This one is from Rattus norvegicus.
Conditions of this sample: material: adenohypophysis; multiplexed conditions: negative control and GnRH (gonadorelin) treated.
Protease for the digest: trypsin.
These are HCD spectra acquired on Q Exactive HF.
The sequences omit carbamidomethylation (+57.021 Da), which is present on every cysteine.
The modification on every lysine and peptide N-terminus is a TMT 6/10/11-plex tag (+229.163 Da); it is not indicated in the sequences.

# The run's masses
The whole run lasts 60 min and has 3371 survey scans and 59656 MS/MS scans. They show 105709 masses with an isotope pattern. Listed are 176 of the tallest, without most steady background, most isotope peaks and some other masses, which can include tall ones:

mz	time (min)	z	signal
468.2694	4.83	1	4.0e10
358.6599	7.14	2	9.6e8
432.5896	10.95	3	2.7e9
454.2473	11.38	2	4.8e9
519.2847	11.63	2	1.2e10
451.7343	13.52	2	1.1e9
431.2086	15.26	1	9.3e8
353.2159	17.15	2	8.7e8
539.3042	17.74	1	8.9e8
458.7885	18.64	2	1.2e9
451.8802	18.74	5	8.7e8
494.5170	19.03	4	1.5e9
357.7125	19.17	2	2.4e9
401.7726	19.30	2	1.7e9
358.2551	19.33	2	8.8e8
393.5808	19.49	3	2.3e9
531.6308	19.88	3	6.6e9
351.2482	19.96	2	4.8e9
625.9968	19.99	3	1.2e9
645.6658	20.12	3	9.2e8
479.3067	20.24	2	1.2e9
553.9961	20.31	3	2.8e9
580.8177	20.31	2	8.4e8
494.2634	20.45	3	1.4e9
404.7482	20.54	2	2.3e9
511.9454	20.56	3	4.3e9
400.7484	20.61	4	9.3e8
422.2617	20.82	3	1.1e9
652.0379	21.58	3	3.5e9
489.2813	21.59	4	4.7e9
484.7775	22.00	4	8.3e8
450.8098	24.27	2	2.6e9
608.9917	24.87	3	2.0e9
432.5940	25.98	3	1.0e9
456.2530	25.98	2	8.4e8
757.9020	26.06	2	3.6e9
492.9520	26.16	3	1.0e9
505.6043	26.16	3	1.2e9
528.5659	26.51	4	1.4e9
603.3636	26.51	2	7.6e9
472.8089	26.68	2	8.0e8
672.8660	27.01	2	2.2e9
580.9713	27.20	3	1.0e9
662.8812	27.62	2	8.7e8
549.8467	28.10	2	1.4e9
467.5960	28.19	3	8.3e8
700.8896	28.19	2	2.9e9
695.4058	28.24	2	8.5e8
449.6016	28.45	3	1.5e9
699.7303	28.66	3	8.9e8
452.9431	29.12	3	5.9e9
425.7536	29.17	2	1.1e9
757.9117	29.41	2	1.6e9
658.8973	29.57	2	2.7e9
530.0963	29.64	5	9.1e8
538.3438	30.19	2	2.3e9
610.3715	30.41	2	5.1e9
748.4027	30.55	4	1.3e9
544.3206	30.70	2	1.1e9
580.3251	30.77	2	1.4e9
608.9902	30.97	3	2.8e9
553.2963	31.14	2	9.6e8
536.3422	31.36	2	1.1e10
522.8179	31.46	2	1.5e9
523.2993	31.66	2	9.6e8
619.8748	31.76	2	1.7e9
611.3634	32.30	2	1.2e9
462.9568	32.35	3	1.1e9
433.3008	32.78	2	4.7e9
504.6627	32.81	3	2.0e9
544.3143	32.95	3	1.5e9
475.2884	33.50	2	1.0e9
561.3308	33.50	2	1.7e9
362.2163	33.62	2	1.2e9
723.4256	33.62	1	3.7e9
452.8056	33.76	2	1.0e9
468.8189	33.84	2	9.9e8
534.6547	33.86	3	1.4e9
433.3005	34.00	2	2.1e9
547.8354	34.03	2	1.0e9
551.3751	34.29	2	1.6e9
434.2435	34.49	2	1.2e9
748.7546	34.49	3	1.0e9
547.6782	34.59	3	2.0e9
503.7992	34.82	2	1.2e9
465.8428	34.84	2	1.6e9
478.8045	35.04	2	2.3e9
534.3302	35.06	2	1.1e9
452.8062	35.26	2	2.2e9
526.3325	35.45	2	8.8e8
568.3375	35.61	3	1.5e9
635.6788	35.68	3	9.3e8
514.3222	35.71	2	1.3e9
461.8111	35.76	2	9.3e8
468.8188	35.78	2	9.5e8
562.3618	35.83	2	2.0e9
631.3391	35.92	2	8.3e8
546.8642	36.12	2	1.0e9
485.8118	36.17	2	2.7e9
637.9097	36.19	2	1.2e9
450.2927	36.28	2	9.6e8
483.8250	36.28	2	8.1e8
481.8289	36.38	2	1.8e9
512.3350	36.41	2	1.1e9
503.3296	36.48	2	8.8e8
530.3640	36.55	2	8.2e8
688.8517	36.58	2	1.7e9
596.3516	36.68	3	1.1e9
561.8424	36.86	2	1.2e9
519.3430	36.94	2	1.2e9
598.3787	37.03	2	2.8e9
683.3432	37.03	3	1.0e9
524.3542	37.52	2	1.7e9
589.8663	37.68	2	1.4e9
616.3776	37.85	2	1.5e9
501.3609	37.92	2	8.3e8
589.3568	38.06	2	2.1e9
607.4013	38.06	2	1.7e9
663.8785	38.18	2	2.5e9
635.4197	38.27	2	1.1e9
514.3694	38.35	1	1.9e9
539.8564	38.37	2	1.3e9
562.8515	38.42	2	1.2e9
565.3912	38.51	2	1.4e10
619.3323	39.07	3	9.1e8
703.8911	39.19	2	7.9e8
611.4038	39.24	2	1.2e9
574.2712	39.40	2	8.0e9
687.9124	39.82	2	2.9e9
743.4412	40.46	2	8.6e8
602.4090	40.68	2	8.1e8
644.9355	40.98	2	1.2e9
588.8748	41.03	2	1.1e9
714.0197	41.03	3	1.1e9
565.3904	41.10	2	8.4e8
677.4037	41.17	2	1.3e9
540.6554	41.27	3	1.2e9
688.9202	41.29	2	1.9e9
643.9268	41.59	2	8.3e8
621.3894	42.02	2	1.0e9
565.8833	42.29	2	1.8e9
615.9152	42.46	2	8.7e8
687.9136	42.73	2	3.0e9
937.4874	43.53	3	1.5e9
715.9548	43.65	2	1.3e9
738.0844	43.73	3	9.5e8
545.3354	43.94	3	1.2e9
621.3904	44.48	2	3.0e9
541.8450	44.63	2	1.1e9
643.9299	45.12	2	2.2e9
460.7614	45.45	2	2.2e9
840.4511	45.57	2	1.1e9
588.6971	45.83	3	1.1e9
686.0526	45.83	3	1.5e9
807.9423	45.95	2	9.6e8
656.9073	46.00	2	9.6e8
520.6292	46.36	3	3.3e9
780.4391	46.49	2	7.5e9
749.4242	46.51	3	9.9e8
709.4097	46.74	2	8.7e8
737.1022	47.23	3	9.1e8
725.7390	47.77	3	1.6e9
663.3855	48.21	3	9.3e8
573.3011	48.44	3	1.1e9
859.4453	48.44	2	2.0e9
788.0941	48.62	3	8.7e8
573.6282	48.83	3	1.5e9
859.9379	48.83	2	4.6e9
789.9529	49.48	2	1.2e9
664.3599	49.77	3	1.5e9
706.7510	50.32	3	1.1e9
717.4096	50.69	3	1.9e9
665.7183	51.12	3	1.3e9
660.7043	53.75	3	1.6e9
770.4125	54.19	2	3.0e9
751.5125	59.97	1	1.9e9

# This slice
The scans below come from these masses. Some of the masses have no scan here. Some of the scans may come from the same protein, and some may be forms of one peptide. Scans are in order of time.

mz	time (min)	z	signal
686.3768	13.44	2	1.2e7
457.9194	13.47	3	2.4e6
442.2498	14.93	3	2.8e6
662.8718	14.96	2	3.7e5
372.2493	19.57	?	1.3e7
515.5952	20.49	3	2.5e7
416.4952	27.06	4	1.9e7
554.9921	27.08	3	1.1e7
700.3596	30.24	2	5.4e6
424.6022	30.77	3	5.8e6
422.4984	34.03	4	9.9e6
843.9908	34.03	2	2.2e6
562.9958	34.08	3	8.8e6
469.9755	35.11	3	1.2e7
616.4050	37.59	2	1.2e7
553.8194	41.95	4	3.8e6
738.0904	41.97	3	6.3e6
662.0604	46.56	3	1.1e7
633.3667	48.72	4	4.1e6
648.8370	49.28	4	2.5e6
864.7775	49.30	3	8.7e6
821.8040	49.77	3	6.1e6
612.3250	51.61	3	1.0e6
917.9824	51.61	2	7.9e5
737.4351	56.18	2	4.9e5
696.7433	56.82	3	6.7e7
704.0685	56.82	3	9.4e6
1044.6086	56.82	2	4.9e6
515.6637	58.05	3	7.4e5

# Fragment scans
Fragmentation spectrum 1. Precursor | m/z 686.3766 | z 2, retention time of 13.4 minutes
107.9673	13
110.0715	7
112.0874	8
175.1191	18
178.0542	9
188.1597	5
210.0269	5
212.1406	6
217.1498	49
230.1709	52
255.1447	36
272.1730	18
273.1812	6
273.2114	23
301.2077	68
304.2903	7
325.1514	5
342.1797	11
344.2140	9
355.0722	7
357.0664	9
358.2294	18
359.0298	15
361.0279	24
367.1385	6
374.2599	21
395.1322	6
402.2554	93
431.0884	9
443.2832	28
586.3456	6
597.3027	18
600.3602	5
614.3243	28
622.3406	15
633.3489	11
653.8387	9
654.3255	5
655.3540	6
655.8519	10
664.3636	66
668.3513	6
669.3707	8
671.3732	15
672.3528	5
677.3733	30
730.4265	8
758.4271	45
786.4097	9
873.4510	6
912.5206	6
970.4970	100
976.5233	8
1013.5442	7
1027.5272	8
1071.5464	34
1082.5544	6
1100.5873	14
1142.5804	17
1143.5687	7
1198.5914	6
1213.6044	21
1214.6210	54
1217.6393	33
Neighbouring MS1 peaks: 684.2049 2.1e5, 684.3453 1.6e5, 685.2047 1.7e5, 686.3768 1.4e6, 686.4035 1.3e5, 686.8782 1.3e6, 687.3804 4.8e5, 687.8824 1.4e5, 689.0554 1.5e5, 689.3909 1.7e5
Suggested sequence: ATPSTAPGTSPR
ID confidence: confident, 99%
Peak labels: 970.4970 y10; 402.2554 b2; 301.2077 b1; 230.1709 intact tag; 758.4271 b6; 255.1447 y2-17; 1071.5464 y11; 677.3733 p-18^2; 614.3243 y6; 273.2114 a1; 374.2599 a2; 597.3027 y6-17; 272.1730 y2; 175.1191 y1; 1100.5873 b10; 342.1797 y3-17; 786.4097 y8; 112.0874 imm. R-17; 669.3707 b5-18; 730.4265 a6; 1013.5442 b9; 1082.5544 b10-18; 873.4510 y9; 586.3456 b4

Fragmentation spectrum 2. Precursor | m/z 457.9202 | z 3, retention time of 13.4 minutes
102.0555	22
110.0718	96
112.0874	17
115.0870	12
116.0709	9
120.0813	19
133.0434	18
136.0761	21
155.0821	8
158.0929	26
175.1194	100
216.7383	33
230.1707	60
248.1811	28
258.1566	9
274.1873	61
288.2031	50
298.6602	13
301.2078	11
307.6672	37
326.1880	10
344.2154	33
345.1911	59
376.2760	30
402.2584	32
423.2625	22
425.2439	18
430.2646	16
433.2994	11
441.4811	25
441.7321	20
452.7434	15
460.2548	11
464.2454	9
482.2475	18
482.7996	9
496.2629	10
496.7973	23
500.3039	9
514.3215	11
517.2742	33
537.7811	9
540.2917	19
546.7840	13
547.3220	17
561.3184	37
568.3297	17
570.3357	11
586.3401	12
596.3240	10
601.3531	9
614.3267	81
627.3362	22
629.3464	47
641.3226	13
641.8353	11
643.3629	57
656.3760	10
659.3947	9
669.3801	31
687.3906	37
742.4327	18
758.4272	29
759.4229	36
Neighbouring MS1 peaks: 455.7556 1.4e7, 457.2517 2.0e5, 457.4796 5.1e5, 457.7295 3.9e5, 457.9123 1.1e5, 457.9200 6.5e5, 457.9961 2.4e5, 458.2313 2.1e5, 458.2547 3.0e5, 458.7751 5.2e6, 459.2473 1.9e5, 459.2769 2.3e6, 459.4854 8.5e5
The same neutral mass as scan 1, at another charge and at about the same time. The peaks in common include that scan's b1, b2, b4, b6, y1 and y6.
Suggested sequence: ATPSTAPGTSPR
ID confidence: confident, 99%
Peak labels: 175.1194 y1; 614.3267 y6; 230.1707 intact tag; 307.6672 y6^2; 687.3906 b5; 517.2742 y5; 402.2584 b2; 669.3801 b5-18; 758.4272 b6; 158.0929 y1-17; 568.3297 b4-18; 112.0874 imm. R-17; 298.6602 y6-18^2; 586.3401 b4; 460.2548 y4; 301.2078 b1; 659.3947 a5

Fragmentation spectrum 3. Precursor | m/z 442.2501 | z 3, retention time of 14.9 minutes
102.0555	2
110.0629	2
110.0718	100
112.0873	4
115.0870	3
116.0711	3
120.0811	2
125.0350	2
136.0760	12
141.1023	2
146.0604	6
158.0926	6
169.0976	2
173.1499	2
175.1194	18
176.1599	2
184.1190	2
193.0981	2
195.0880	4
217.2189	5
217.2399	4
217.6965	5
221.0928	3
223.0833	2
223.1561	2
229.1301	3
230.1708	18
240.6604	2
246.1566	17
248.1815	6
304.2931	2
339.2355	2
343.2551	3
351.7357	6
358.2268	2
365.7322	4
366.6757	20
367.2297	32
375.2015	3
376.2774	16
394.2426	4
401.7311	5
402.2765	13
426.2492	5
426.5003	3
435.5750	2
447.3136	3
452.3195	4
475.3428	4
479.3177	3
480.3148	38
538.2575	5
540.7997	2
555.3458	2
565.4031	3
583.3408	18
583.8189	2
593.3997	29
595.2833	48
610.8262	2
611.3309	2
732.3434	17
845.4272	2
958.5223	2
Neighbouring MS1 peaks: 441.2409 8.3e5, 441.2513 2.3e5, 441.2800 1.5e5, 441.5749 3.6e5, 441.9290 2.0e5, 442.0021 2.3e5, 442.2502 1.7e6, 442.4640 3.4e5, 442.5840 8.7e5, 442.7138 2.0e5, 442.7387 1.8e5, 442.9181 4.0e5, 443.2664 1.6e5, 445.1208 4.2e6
Suggested sequence: HLLHGYEAR
ID confidence: confident, 99%
Peak labels: 110.0718 imm. H; 595.2833 y5; 480.3148 b2; 367.2297 b1; 593.3997 b3; 366.6757 y6^2; 230.1708 intact tag; 175.1194 y1; 246.1566 y2; 732.3434 y6; 136.0760 imm. Y; 158.0926 y1-17; 538.2575 y4; 112.0873 imm. R-17; 365.7322 b4^2; 195.0880 internal HG; 394.2426 b5^2; 452.3195 a2; 565.4031 a3; 229.1301 y2-17; 221.0928 internal GY; 375.2015 y3; 845.4272 y7; 339.2355 a1; 193.0981 internal GY-28; 102.0555 imm. E; 240.6604 b2^2; 184.1190 b1^2

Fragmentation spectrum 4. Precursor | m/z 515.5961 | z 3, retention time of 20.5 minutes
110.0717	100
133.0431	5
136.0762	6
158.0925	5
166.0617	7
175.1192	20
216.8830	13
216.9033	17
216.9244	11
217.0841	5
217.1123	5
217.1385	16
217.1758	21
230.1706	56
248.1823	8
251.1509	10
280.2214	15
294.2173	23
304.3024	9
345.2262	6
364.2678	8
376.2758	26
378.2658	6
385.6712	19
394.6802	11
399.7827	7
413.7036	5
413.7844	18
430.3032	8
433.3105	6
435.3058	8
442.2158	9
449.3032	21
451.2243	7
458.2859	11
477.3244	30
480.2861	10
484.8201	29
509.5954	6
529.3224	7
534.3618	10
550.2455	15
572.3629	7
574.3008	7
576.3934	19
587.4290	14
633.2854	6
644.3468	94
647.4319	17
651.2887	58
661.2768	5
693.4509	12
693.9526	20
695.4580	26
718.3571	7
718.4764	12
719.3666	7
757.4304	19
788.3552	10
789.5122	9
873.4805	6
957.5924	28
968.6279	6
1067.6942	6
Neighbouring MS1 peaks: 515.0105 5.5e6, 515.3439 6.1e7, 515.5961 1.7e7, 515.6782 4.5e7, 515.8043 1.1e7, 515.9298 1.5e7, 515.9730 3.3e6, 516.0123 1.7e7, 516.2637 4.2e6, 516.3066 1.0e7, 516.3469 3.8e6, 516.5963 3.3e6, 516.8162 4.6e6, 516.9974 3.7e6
Suggested sequence: LDADIHTNTCR
ID confidence: confident, 99%
Peak labels: 110.0717 imm. H; 644.3468 b4; 651.2887 y5; 230.1706 intact tag; 175.1192 y1; 385.6712 y6-18^2; 757.4304 b5; 550.2455 y4; 458.2859 b2; 394.6802 y6^2; 788.3552 y6; 442.2158 y7-18^2; 529.3224 b3; 451.2243 y7^2; 509.5954 p-18^3; 633.2854 y5-18; 158.0925 y1-17; 133.0431 imm. C(cam)
Probably mixed in: KPAAAAVTK, charge 3, m/z 515.34; its peaks: 376.2758 y1; 477.3244 y2; 576.3934 y3; 647.4319 y4; 718.4764 y5; 789.5122 y6

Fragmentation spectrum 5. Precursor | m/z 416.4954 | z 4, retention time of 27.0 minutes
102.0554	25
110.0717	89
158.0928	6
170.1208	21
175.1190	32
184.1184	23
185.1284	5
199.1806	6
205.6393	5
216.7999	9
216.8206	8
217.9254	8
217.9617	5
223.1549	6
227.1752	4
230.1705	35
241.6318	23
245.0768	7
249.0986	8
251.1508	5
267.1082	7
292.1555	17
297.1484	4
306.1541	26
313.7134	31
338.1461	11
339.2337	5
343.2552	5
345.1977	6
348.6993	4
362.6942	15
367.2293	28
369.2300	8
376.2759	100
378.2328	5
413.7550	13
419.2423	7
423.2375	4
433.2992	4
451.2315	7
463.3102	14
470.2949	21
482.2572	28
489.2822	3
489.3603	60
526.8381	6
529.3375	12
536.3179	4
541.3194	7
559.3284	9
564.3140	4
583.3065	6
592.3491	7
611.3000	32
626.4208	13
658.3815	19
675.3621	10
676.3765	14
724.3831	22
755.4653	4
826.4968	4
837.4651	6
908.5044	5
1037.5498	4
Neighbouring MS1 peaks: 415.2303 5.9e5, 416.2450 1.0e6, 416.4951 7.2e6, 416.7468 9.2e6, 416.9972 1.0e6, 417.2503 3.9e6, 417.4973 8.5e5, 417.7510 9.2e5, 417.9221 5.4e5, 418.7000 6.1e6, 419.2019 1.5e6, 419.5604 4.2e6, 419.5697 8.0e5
Suggested sequence: HDELLAEHIK
ID confidence: confident, 99%
Peak labels: 376.2759 y1; 110.0717 imm. H; 489.3603 y2; 230.1705 intact tag; 611.3000 b3; 313.7134 y3^2; 367.2293 b1; 482.2572 b2; 306.1541 b3^2; 102.0554 imm. E; 241.6318 b2^2; 184.1184 b1^2; 724.3831 b4; 470.2949 y6^2; 362.6942 b4^2; 413.7550 y5^2; 626.4208 y3; 338.1461 internal AEH; 369.2300 y4-18^2; 249.0986 internal EH-18; 267.1082 internal EH; 245.0768 internal DE; 419.2423 b5^2; 451.2315 internal LAEH; 199.1806 internal LL-28; 837.4651 b5; 583.3065 a3; 526.8381 y7^2; 223.1549 internal HI-28; 339.2337 a1; 378.2328 y4^2; 185.1284 internal LA; 251.1508 internal HI; 908.5044 b6; 227.1752 internal LL; 1037.5498 b7; 755.4653 y4; 297.1484 b3-18^2; 826.4968 y5

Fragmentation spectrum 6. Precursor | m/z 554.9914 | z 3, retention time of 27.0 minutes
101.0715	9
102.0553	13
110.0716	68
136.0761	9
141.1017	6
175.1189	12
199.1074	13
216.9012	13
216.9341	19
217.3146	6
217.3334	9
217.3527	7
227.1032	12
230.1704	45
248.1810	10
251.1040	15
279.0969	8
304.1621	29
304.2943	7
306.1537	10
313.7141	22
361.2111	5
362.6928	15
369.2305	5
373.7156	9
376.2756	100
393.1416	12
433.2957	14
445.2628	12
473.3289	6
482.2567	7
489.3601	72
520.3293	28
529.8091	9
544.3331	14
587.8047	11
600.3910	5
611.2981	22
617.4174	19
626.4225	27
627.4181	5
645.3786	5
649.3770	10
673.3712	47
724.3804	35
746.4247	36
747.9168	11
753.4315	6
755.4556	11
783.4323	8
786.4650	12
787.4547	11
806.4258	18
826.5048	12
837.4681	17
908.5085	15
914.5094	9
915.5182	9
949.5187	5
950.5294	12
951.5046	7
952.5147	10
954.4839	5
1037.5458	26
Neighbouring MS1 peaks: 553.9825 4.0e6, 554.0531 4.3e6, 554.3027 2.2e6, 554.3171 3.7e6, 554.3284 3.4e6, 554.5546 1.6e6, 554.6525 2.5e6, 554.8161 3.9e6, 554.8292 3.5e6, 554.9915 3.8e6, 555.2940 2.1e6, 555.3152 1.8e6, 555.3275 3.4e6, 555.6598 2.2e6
The same neutral mass as scan 5, in a different charge state and at about the same time. Recurring here: that scan's b6, b7, y1, y2, y3, y3^2, y4 and y5.
Suggested sequence: HDELLAEHIK
ID confidence: confident, 99%
Peak labels: 376.2756 y1; 489.3601 y2; 110.0716 imm. H; 230.1704 intact tag; 724.3804 b4; 626.4225 y3; 1037.5458 b7; 611.2981 b3; 313.7141 y3^2; 837.4681 b5; 908.5085 b6; 362.6928 b4^2; 102.0553 imm. E; 826.5048 y5; 755.4556 y4; 587.8047 b8^2; 306.1537 b3^2; 482.2567 b2; 369.2305 y4-18^2

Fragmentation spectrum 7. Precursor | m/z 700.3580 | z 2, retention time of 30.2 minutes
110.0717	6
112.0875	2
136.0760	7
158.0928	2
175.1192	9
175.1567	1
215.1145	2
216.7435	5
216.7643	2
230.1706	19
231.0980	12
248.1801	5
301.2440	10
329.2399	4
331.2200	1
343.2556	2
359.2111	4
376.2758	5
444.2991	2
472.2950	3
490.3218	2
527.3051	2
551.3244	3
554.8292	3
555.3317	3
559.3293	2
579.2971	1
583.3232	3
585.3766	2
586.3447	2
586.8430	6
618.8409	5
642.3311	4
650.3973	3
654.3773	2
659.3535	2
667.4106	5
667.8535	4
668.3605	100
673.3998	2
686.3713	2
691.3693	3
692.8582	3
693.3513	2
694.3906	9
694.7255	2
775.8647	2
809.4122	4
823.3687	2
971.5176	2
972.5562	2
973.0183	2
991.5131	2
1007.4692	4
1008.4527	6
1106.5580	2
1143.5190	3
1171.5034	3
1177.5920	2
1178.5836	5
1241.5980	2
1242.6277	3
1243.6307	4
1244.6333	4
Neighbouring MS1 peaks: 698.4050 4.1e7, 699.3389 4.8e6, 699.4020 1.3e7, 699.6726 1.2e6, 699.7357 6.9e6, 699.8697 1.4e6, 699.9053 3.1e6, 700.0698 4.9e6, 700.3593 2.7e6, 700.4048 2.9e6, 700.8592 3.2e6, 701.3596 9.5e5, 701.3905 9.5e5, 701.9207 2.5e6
Suggested sequence: VM(+15.99)DDYSVIGR
ID confidence: fairly confident, 90%
Peak labels: 668.3605 p-64^2; 230.1706 intact tag; 301.2440 a1; 175.1192 y1; 694.3906 y6; 136.0760 imm. Y; 642.3311 b4-64; 329.2399 b1; 809.4122 y7; 527.3051 b3-64; 112.0875 imm. R-17; 158.0928 y1-17; 215.1145 y2-17; 444.2991 y4

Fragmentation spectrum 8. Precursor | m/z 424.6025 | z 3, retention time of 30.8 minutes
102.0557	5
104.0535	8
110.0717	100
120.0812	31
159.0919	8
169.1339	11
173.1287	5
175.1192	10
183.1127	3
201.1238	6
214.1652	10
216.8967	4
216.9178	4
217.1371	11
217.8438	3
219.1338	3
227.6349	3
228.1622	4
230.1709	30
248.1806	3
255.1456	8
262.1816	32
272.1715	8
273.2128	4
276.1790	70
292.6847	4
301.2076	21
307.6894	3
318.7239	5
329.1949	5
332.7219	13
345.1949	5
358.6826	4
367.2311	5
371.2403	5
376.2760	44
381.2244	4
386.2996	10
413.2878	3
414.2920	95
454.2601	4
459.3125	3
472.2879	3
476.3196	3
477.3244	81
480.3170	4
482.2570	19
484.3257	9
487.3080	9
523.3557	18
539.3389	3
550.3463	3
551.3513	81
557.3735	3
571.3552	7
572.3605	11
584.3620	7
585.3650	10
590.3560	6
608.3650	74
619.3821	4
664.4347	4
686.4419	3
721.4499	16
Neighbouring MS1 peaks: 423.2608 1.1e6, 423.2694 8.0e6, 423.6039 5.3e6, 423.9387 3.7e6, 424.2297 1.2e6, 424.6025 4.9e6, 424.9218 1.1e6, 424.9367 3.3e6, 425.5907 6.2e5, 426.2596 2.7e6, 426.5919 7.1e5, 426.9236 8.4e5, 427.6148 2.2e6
Suggested sequence: ALHLMTK
ID confidence: confident, 99%
Peak labels: 110.0717 imm. H; 414.2920 b2; 477.3244 y2; 551.3513 b3; 608.3650 y3; 276.1790 b3^2; 376.2760 y1; 230.1709 intact tag; 301.2076 b1; 523.3557 a3; 721.4499 y4; 332.7219 b4^2; 386.2996 a2; 104.0535 imm. M; 590.3560 y3-18; 664.4347 b4; 273.2128 a1; 459.3125 y2-18

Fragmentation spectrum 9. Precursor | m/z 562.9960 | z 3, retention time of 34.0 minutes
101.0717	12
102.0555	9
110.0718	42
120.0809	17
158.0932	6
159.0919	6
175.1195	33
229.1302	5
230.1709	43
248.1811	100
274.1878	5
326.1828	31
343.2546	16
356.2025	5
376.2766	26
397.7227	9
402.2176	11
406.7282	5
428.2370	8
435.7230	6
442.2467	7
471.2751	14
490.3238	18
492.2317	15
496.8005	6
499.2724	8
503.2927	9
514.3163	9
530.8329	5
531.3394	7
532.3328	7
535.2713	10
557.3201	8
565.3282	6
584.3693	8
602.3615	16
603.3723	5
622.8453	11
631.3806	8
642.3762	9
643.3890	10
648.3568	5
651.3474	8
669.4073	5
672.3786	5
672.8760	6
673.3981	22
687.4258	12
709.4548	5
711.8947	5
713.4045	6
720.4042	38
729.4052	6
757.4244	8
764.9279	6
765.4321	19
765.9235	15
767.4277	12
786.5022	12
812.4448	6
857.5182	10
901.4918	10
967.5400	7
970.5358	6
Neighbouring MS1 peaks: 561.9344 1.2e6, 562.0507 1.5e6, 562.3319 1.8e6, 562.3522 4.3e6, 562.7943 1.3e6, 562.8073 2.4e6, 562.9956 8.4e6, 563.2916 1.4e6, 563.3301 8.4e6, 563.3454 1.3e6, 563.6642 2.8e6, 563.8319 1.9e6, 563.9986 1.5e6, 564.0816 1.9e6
Suggested sequence: LGNQSTALAVQTVR
ID confidence: confident, 99%
Peak labels: 230.1709 intact tag; 175.1195 y1; 673.3981 y6; 602.3615 y5; 343.2546 b1; 471.2751 y9-17^2; 101.0717 imm. Q; 901.4918 b7; 857.5182 y8; 503.2927 y4; 642.3762 b4; 514.3163 b3; 557.3201 p-17^3; 729.4052 b5; 812.4448 b6-18; 158.0932 y1-17; 274.1878 y2

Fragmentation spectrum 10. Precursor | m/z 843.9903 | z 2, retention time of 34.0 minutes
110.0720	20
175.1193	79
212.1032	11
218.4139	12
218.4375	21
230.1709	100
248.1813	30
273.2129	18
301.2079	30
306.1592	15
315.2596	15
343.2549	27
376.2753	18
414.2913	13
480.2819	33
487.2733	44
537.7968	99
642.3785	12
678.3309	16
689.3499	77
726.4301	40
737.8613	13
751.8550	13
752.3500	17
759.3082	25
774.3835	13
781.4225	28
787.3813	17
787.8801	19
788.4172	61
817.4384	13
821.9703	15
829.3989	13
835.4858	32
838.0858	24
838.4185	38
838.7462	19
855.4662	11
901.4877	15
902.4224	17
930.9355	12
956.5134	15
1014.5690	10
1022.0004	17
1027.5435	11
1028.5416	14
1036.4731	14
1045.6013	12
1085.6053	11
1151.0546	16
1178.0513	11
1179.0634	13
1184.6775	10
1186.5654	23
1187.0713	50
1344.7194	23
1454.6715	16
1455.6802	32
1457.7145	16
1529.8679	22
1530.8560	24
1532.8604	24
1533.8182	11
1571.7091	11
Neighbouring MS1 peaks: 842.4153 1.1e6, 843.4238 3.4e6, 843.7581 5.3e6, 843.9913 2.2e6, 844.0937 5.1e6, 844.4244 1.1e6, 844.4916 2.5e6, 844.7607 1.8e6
The same neutral mass as scan 9, in a different charge state and at about the same time. Recurring here: scan 9's b1, b4, b7 and y1.
Suggested sequence: LGNQSTALAVQTVR
ID confidence: confident, 99%
Peak labels: 230.1709 intact tag; 175.1193 y1; 835.4858 p-17^2; 343.2549 b1; 1344.7194 y13; 315.2596 a1; 901.4877 b7; 1045.6013 y10; 642.3785 b4; 1085.6053 b9; 1184.6775 b10; 1014.5690 b8

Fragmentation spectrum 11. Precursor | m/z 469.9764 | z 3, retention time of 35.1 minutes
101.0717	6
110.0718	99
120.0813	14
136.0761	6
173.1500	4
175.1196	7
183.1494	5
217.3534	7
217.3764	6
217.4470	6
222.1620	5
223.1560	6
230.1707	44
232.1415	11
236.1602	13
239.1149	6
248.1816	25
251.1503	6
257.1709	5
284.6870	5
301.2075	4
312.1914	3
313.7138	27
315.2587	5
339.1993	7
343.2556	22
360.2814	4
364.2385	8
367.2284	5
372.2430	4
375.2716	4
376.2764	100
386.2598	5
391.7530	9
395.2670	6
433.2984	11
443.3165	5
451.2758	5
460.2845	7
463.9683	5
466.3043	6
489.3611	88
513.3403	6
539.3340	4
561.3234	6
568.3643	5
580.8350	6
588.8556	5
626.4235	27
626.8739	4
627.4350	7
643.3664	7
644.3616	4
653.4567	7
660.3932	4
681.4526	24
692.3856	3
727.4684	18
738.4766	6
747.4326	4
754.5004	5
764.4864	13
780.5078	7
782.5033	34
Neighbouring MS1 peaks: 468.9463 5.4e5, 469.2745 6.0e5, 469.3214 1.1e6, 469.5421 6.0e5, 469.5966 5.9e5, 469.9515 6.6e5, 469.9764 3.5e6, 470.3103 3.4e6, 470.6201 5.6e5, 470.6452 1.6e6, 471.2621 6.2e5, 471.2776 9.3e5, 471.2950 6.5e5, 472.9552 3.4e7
Suggested sequence: LQPLTHLK
ID confidence: confident, 99%
Peak labels: 376.2764 y1; 110.0718 imm. H; 489.3611 y2; 230.1707 intact tag; 782.5033 b5; 626.4235 y3; 313.7138 y3^2; 681.4526 b4; 343.2556 b1; 727.4684 y4; 764.4864 b5-18; 364.2385 y4^2; 653.4567 a4; 460.2845 b6^2; 239.1149 internal TH; 251.1503 internal HL; 223.1560 internal HL-28; 101.0717 imm. Q; 463.9683 p-18^3; 443.3165 a2; 315.2587 a1; 451.2758 b6-18^2; 568.3643 b3; 754.5004 a5; 312.1914 internal PLT

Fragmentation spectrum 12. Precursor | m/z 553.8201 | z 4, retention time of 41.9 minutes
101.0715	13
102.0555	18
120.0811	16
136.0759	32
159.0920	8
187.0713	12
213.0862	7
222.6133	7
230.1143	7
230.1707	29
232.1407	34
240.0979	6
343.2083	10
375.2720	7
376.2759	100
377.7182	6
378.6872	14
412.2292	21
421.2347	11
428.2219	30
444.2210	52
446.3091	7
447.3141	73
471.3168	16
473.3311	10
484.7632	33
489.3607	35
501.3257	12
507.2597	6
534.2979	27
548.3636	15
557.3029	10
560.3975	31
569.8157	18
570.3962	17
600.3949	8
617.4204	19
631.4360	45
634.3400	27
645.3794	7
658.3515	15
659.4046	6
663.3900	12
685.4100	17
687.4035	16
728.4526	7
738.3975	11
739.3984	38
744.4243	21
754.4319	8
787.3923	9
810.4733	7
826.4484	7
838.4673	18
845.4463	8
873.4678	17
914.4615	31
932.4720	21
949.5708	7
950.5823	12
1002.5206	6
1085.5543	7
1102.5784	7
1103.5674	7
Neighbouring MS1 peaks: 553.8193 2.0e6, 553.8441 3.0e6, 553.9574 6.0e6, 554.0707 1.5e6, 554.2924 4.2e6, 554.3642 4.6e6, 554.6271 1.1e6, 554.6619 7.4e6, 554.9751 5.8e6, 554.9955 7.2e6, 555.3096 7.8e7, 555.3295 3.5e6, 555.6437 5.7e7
Suggested sequence: M(+15.99)QHNVLVAEVTQQLK
ID confidence: confident, 99%
Peak labels: 376.2759 y1; 489.3607 y2; 484.7632 b6^2; 428.2219 b5^2; 230.1707 intact tag; 534.2979 b7^2; 634.3400 b9^2; 617.4204 y3; 102.0555 imm. E; 569.8157 b8^2; 378.6872 b4^2; 101.0715 imm. Q; 600.3949 y3-17; 728.4526 y4-17
Probably mixed in: ITGWGEETLPDGR, charge 3, m/z 553.96; its peaks: 232.1407 y2; 444.2210 y4; 501.3257 b3; 557.3029 y5; 658.3515 y6; 687.4035 b4; 744.4243 b5; 787.3923 y7; 873.4678 b6

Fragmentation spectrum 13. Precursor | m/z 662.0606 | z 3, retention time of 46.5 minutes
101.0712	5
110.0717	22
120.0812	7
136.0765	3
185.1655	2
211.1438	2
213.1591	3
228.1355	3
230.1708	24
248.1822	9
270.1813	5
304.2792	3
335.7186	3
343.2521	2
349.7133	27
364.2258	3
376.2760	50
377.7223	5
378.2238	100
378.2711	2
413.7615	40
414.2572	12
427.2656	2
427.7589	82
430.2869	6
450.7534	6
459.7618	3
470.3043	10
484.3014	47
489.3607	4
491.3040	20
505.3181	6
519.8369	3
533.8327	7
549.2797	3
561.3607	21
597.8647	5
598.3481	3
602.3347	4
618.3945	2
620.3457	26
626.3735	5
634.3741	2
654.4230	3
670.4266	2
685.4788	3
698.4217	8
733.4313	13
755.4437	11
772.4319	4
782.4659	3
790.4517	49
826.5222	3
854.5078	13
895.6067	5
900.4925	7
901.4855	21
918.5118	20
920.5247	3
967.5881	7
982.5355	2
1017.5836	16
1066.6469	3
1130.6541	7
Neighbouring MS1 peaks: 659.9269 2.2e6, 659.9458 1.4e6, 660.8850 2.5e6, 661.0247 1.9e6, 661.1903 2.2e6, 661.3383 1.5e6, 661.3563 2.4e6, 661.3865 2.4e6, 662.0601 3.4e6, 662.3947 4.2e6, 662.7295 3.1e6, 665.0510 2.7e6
Suggested sequence: LAFHGVLVQGLEDK
ID confidence: confident, 99%
Peak labels: 378.2238 b5^2; 427.7589 b6^2; 376.2760 y1; 790.4517 y5; 484.3014 b7^2; 349.7133 b4^2; 620.3457 y3; 230.1708 intact tag; 110.0717 imm. H; 901.4855 y6-17; 561.3607 b3; 491.3040 y2; 918.5118 y6; 1017.5836 y7; 733.4313 y4; 854.5078 b6; 755.4437 b5; 698.4217 b4; 120.0812 imm. F; 1130.6541 y8; 533.8327 b8^2; 967.5881 b7; 900.4925 y6-18; 450.7534 y6-18^2; 597.8647 b9^2; 626.3735 b10^2; 270.1813 internal GVL; 101.0712 imm. Q; 602.3347 y3-18; 772.4319 y5-18; 213.1591 internal VL; 459.7618 y6^2; 228.1355 internal VQ; 343.2521 b1; 185.1655 internal VL-28; 670.4266 a4

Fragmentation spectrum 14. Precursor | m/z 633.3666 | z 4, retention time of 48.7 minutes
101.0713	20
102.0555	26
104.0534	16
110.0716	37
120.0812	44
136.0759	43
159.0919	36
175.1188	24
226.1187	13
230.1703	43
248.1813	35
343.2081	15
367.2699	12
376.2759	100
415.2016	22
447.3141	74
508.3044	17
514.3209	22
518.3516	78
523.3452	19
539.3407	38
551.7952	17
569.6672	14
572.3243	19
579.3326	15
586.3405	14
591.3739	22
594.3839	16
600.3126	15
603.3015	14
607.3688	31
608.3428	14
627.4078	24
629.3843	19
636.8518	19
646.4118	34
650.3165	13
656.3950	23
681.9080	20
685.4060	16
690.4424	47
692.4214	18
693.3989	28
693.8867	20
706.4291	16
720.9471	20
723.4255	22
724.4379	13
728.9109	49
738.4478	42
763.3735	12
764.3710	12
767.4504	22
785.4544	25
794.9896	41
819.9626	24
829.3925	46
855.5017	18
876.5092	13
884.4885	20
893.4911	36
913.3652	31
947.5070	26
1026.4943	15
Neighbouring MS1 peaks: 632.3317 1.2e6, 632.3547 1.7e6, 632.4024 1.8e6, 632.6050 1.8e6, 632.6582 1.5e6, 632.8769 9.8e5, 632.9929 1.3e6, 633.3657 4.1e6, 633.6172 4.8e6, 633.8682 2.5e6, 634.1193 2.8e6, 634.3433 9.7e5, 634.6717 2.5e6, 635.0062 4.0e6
Suggested sequence: IQDLEHHLGLALSEVQAAK
ID confidence: confident, 99%
Peak labels: 376.2759 y1; 518.3516 y3; 447.3141 y2; 728.9109 b11^2; 230.1703 intact tag; 110.0716 imm. H; 893.4911 b14^2; 646.4118 y4; 693.3989 b10^2; 947.5070 b6-18; 102.0555 imm. E; 785.4544 b12^2; 819.9626 b13-18^2; 884.4885 b14-18^2; 101.0713 imm. Q; 636.8518 b9^2; 629.3843 y4-17; 551.7952 b7^2; 706.4291 y12-17^2; 608.3428 b8^2; 586.3405 b3

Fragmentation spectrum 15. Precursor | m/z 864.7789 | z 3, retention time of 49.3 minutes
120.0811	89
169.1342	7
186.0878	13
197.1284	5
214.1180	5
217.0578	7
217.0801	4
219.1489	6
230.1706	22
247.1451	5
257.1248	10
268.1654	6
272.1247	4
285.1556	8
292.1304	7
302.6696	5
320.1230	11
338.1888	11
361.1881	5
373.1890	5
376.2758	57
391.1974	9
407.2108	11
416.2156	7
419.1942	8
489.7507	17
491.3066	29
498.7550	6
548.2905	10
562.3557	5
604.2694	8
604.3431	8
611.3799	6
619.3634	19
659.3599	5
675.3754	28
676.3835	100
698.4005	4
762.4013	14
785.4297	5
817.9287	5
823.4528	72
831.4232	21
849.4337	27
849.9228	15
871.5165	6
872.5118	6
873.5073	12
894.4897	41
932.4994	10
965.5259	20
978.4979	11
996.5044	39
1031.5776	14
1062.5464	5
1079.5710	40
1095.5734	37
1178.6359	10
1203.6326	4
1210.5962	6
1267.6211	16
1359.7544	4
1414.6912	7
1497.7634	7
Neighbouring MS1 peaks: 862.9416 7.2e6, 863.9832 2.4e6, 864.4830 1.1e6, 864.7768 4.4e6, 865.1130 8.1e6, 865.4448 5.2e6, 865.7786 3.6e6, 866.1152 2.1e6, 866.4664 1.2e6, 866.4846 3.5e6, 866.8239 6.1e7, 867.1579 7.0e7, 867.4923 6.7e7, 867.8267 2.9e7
Suggested sequence: M(+15.99)NLASSFVN(+0.98)GFVNAAFGQDK
ID confidence: confident, 98%
Peak labels: 676.3835 y4; 120.0811 imm. F; 823.4528 y5; 376.2758 y1; 894.4897 y6; 1079.5710 y8; 996.5044 b7; 1095.5734 b8; 491.3066 y2; 675.3754 b4; 849.4337 b6; 230.1706 intact tag; 831.4232 b6-18; 965.5259 y7; 619.3634 y3; 1267.6211 b10; 1031.5776 b8-64; 762.4013 b5; 186.0878 internal NA; 320.1230 internal N(+0.98)GF; 978.4979 b7-18; 932.4994 b7-64; 1178.6359 y9; 257.1248 internal NAA; 285.1556 internal VNA; 419.1942 internal FVN(+0.98)G; 1497.7634 y12; 1414.6912 b11; 219.1489 internal FV-28; 1210.5962 b9; 214.1180 internal VN; 659.3599 y4-17; 247.1451 internal FV; 1062.5464 y8-17; 361.1881 internal FVN; 698.4005 b5-64; 272.1247 internal VN(+0.98)G

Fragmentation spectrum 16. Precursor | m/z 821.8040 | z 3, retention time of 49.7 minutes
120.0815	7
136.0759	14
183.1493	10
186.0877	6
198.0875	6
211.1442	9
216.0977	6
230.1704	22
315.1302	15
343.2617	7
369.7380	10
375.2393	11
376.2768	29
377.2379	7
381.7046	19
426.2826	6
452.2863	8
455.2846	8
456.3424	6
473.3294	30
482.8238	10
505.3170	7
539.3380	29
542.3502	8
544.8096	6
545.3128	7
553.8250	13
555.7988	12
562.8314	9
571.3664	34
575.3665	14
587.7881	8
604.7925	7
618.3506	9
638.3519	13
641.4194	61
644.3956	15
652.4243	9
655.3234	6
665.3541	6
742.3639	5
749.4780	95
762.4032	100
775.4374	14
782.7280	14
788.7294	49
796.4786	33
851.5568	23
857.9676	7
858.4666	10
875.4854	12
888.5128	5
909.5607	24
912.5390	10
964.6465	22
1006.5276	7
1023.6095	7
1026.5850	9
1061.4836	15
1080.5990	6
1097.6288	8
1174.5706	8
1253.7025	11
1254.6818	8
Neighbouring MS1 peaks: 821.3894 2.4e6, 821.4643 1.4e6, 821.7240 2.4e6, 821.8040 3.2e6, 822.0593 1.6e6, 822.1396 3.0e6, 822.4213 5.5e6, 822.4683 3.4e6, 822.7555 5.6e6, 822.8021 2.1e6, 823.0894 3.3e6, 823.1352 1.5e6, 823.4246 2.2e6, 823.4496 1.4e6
Suggested sequence: LLDPQINTEIANYPIYK
ID confidence: confident, 99%
Peak labels: 749.4780 y4; 571.3664 b3; 796.4786 b5; 376.2768 y1; 539.3380 y2; 909.5607 b6; 230.1704 intact tag; 136.0759 imm. Y; 1253.7025 b9; 375.2393 y4^2; 912.5390 y5; 1026.5850 y6; 652.4243 y3; 1097.6288 y7; 1023.6095 b7; 456.3424 b2; 1080.5990 y7-17
Probably mixed in: YFDSFGDLSSASAIMGNPK, charge 3, m/z 822.42; its peaks: 473.3294 y2; 644.3956 y4; 742.3639 b4; 775.4374 y5; 1061.4836 b7; 1174.5706 b8

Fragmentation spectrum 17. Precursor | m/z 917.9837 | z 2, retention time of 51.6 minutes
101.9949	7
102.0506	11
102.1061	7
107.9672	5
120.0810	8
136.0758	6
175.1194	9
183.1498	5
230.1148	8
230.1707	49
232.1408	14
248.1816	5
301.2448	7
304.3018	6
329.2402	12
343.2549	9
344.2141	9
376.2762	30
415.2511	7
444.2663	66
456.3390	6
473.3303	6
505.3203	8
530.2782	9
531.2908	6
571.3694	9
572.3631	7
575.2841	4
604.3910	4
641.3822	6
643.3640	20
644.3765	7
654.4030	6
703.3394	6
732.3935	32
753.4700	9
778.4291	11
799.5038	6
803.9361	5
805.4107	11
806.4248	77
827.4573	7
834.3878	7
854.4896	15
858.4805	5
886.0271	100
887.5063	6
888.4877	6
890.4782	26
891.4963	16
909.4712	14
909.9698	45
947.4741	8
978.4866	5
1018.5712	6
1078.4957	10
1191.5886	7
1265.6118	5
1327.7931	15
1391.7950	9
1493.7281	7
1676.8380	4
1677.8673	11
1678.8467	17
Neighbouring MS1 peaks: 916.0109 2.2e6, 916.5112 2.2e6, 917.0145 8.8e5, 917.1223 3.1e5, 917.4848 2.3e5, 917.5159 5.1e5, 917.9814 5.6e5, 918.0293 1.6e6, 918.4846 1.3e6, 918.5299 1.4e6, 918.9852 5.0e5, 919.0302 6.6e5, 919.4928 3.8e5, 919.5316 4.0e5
Suggested sequence: NACQMLMILGLEGR
ID confidence: fairly confident, 90%
Peak labels: 230.1707 intact tag; 909.4712 p-17^2; 232.1408 y2; 1078.4957 b7; 344.2141 b1; 175.1194 y1; 947.4741 b6; 1191.5886 b8; 644.3765 y6; 415.2511 b2; 834.3878 b5; 888.4877 y8; 703.3394 b4; 531.2908 y5; 575.2841 b3
Probably mixed in: VDPLVSLMM(+15.99)VEK, charge 2, m/z 918.03; its peaks: 376.2762 y1; 444.2663 b2; 505.3203 y2; 604.3910 y3; 654.4030 b4; 753.4700 b5; 1391.7950 y10

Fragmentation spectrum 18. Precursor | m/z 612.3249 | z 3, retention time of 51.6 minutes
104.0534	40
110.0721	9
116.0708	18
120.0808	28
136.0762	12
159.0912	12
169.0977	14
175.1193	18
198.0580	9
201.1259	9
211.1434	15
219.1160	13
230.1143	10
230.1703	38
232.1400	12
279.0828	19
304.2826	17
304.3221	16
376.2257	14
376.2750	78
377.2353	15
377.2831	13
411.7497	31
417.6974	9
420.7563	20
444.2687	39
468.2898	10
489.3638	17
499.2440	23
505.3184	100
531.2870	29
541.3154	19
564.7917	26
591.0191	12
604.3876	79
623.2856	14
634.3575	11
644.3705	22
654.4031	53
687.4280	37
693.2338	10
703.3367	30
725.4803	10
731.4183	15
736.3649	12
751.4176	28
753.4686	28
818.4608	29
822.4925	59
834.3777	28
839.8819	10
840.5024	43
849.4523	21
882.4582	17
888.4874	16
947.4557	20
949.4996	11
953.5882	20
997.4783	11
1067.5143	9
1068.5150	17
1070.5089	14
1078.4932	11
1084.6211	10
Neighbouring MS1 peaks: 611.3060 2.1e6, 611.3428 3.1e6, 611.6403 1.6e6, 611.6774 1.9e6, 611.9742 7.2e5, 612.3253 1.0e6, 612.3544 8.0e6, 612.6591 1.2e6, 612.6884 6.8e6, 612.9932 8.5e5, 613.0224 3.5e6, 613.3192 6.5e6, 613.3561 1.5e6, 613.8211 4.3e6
The same neutral mass as scan 17, at another charge and at about the same time. Recurring here: that scan's b5, b6, b7, y1, y2, y5, y6 and y8.
Suggested sequence: NACQMLMILGLEGR
ID confidence: confident, 99%
Peak labels: 104.0534 imm. M; 230.1703 intact tag; 703.3367 b4; 531.2870 y5; 834.3777 b5; 644.3705 y6; 947.4557 b6; 175.1193 y1; 888.4874 y8; 232.1400 y2; 1078.4932 b7
Probably mixed in: VDPLVSLMM(+15.99)VEK, charge 3, m/z 612.35; its peaks: 376.2750 y1; 505.3184 y2; 541.3154 b3; 604.3876 y3; 654.4031 b4; 751.4176 y4; 753.4686 b5; 840.5024 b6; 882.4582 y5; 953.5882 b7; 1084.6211 b8

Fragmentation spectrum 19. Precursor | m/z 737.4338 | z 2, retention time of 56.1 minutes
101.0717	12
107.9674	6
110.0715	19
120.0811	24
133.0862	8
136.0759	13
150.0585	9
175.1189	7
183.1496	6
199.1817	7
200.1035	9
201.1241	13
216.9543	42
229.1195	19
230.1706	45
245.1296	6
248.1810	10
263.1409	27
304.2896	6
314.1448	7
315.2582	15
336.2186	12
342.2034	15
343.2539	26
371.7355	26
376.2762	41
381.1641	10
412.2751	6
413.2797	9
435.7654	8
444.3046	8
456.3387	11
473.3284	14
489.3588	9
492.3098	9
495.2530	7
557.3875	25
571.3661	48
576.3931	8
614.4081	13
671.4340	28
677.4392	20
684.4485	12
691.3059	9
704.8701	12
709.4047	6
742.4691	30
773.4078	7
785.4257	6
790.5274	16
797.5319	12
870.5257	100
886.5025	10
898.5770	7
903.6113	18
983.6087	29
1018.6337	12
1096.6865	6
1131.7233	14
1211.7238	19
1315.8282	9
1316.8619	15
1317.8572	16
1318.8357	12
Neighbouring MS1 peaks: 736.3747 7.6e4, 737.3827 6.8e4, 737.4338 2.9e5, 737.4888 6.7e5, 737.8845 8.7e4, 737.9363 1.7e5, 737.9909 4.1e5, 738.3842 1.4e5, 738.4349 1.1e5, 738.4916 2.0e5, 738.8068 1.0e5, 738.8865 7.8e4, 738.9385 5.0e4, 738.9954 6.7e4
Suggested sequence: TIIGGAQIIDLM
ID confidence: confident, 98%
Peak labels: 870.5257 b7; 230.1706 intact tag; 742.4691 b6; 983.6087 b8; 671.4340 b5; 263.1409 y2; 557.3875 b3; 1211.7238 b10; 342.2034 internal IID; 614.4081 b4; 101.0717 imm. Q; 150.0585 y1; 444.3046 b2; 314.1448 internal GGAQ; 1096.6865 b9; 785.4257 y7-18

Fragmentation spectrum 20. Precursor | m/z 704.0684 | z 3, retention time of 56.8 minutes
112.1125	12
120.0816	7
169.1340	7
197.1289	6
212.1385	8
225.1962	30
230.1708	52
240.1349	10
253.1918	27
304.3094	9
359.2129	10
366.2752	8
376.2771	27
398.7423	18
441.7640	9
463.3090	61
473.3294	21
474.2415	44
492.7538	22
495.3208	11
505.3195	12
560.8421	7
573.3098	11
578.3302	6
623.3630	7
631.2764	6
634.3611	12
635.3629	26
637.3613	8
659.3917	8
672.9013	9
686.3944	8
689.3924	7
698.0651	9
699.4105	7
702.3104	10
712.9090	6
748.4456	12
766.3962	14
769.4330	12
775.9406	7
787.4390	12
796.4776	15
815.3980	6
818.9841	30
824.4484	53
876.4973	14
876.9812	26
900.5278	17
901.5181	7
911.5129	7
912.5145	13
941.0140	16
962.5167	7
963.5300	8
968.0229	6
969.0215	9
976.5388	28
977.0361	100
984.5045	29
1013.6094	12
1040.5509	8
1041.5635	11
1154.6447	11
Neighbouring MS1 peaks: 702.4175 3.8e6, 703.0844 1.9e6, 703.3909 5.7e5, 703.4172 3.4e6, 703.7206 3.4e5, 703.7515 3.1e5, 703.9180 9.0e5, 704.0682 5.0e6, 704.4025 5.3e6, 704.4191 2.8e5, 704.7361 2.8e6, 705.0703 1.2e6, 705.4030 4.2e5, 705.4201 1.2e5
Suggested sequence: unassigned

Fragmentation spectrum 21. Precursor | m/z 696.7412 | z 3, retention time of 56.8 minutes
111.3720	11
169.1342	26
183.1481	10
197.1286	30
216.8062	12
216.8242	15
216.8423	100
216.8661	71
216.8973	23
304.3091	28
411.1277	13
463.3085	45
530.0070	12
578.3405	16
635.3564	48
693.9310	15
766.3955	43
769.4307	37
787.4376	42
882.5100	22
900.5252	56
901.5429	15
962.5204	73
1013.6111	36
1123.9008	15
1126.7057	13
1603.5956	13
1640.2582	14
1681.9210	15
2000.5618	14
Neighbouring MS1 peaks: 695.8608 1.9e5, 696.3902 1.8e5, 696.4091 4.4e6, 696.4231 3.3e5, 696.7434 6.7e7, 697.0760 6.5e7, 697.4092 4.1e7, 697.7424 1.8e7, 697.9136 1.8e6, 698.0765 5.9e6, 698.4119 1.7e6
Suggested sequence: EDVLTLLLPVMGDSK
ID confidence: confident, 99%
Peak labels: 962.5204 y7; 900.5252 b6; 635.3564 y4; 463.3085 y2; 766.3955 y5; 787.4376 b5; 769.4307 b5-18; 1013.6111 b7; 197.1286 internal PV; 169.1342 internal PV-28; 882.5100 b6-18; 578.3405 y3

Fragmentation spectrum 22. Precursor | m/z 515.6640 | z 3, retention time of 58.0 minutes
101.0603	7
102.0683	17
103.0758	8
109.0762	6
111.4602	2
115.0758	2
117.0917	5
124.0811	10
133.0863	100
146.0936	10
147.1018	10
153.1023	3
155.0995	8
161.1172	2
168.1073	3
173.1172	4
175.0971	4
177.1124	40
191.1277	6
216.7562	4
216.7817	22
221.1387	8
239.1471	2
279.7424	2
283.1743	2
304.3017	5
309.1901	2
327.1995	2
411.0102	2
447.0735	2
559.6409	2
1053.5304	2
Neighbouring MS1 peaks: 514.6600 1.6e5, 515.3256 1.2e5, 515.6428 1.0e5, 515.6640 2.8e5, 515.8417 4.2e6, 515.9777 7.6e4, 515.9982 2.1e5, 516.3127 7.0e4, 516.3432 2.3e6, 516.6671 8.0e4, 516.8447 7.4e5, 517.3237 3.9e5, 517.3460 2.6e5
Suggested sequence: unassigned

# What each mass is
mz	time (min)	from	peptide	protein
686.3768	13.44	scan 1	ATPSTAPGTSPR	Agap3
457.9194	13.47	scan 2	ATPSTAPGTSPR	Agap3
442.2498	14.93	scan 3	HLLHGYEAR	Ptpdc1
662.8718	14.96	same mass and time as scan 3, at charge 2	HLLHGYEAR	Ptpdc1
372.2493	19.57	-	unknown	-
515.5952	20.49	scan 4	LDADIHTNTCR	Eefsec
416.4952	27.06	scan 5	HDELLAEHIK	Ints3
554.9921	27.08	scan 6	HDELLAEHIK	Ints3
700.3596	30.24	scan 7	VM(+15.99)DDYSVIGR	Eefsec
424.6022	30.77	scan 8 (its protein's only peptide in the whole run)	ALHLMTK	Thg1l (rests on one peptide)
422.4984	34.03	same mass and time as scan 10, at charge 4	LGNQSTALAVQTVR	Agap3
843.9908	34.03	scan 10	LGNQSTALAVQTVR	Agap3
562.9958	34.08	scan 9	LGNQSTALAVQTVR	Agap3
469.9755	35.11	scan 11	LQPLTHLK	Ptpdc1
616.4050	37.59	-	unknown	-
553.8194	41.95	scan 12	M(+15.99)QHNVLVAEVTQQLK	Cul3
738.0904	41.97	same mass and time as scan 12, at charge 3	M(+15.99)QHNVLVAEVTQQLK	Cul3
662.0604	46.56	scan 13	LAFHGVLVQGLEDK	Eefsec
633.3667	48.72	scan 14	IQDLEHHLGLALSEVQAAK	Rabgap1
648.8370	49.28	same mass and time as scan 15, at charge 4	M(+15.99)NLASSFVN(+0.98)GFVNAAFGQDK	Psmd2
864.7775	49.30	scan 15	M(+15.99)NLASSFVN(+0.98)GFVNAAFGQDK	Psmd2
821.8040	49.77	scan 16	LLDPQINTEIANYPIYK	Rabgap1
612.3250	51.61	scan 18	NACQMLMILGLEGR	Cul3
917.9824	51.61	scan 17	NACQMLMILGLEGR	Cul3
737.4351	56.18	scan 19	TIIGGAQIIDLM	Eefsec
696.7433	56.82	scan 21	EDVLTLLLPVMGDSK	Psmd2
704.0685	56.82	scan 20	unknown	-
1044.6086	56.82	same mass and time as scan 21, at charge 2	EDVLTLLLPVMGDSK	Psmd2
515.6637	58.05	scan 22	unknown	-

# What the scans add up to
- Scans 1, 2, 9 and 10: 2 peptides of Arf-GAP with GTPase, ANK repeat and PH domain-containing protein 3 (Agap3, A0A0G2K2D4). These scans cover residues 469-480 and 654-667 of its 909 residues.
- Scans 3 and 11: 2 peptides of Protein tyrosine phosphatase domain-containing protein 1 (Ptpdc1, A6J6Y8). These scans cover residues 320-328 and 429-436 of its 799 residues.
- Scans 4, 7, 13 and 19: 4 peptides of Selenocysteine-specific elongation factor (Eefsec, A0A8I6AN39). These scans cover residues 88-99, 420-444 and 469-478 of its 586 residues.
- Scans 12, 17 and 18: 2 peptides of Cullin-3 (Cul3, B5DF89). These scans cover residues 185-198 and 717-731 of its 768 residues.
- Scans 14 and 16: 2 peptides of RAB GTPase activating protein 1 (Rabgap1, D3ZX42). These scans cover residues 194-210 and 1024-1042 of its 1065 residues.
- Scans 15 and 21: 2 peptides of 26S proteasome non-ATPase regulatory subunit 2 (Psmd2, Q4FZT9). These scans cover residues 370-389 and 495-509 of its 908 residues.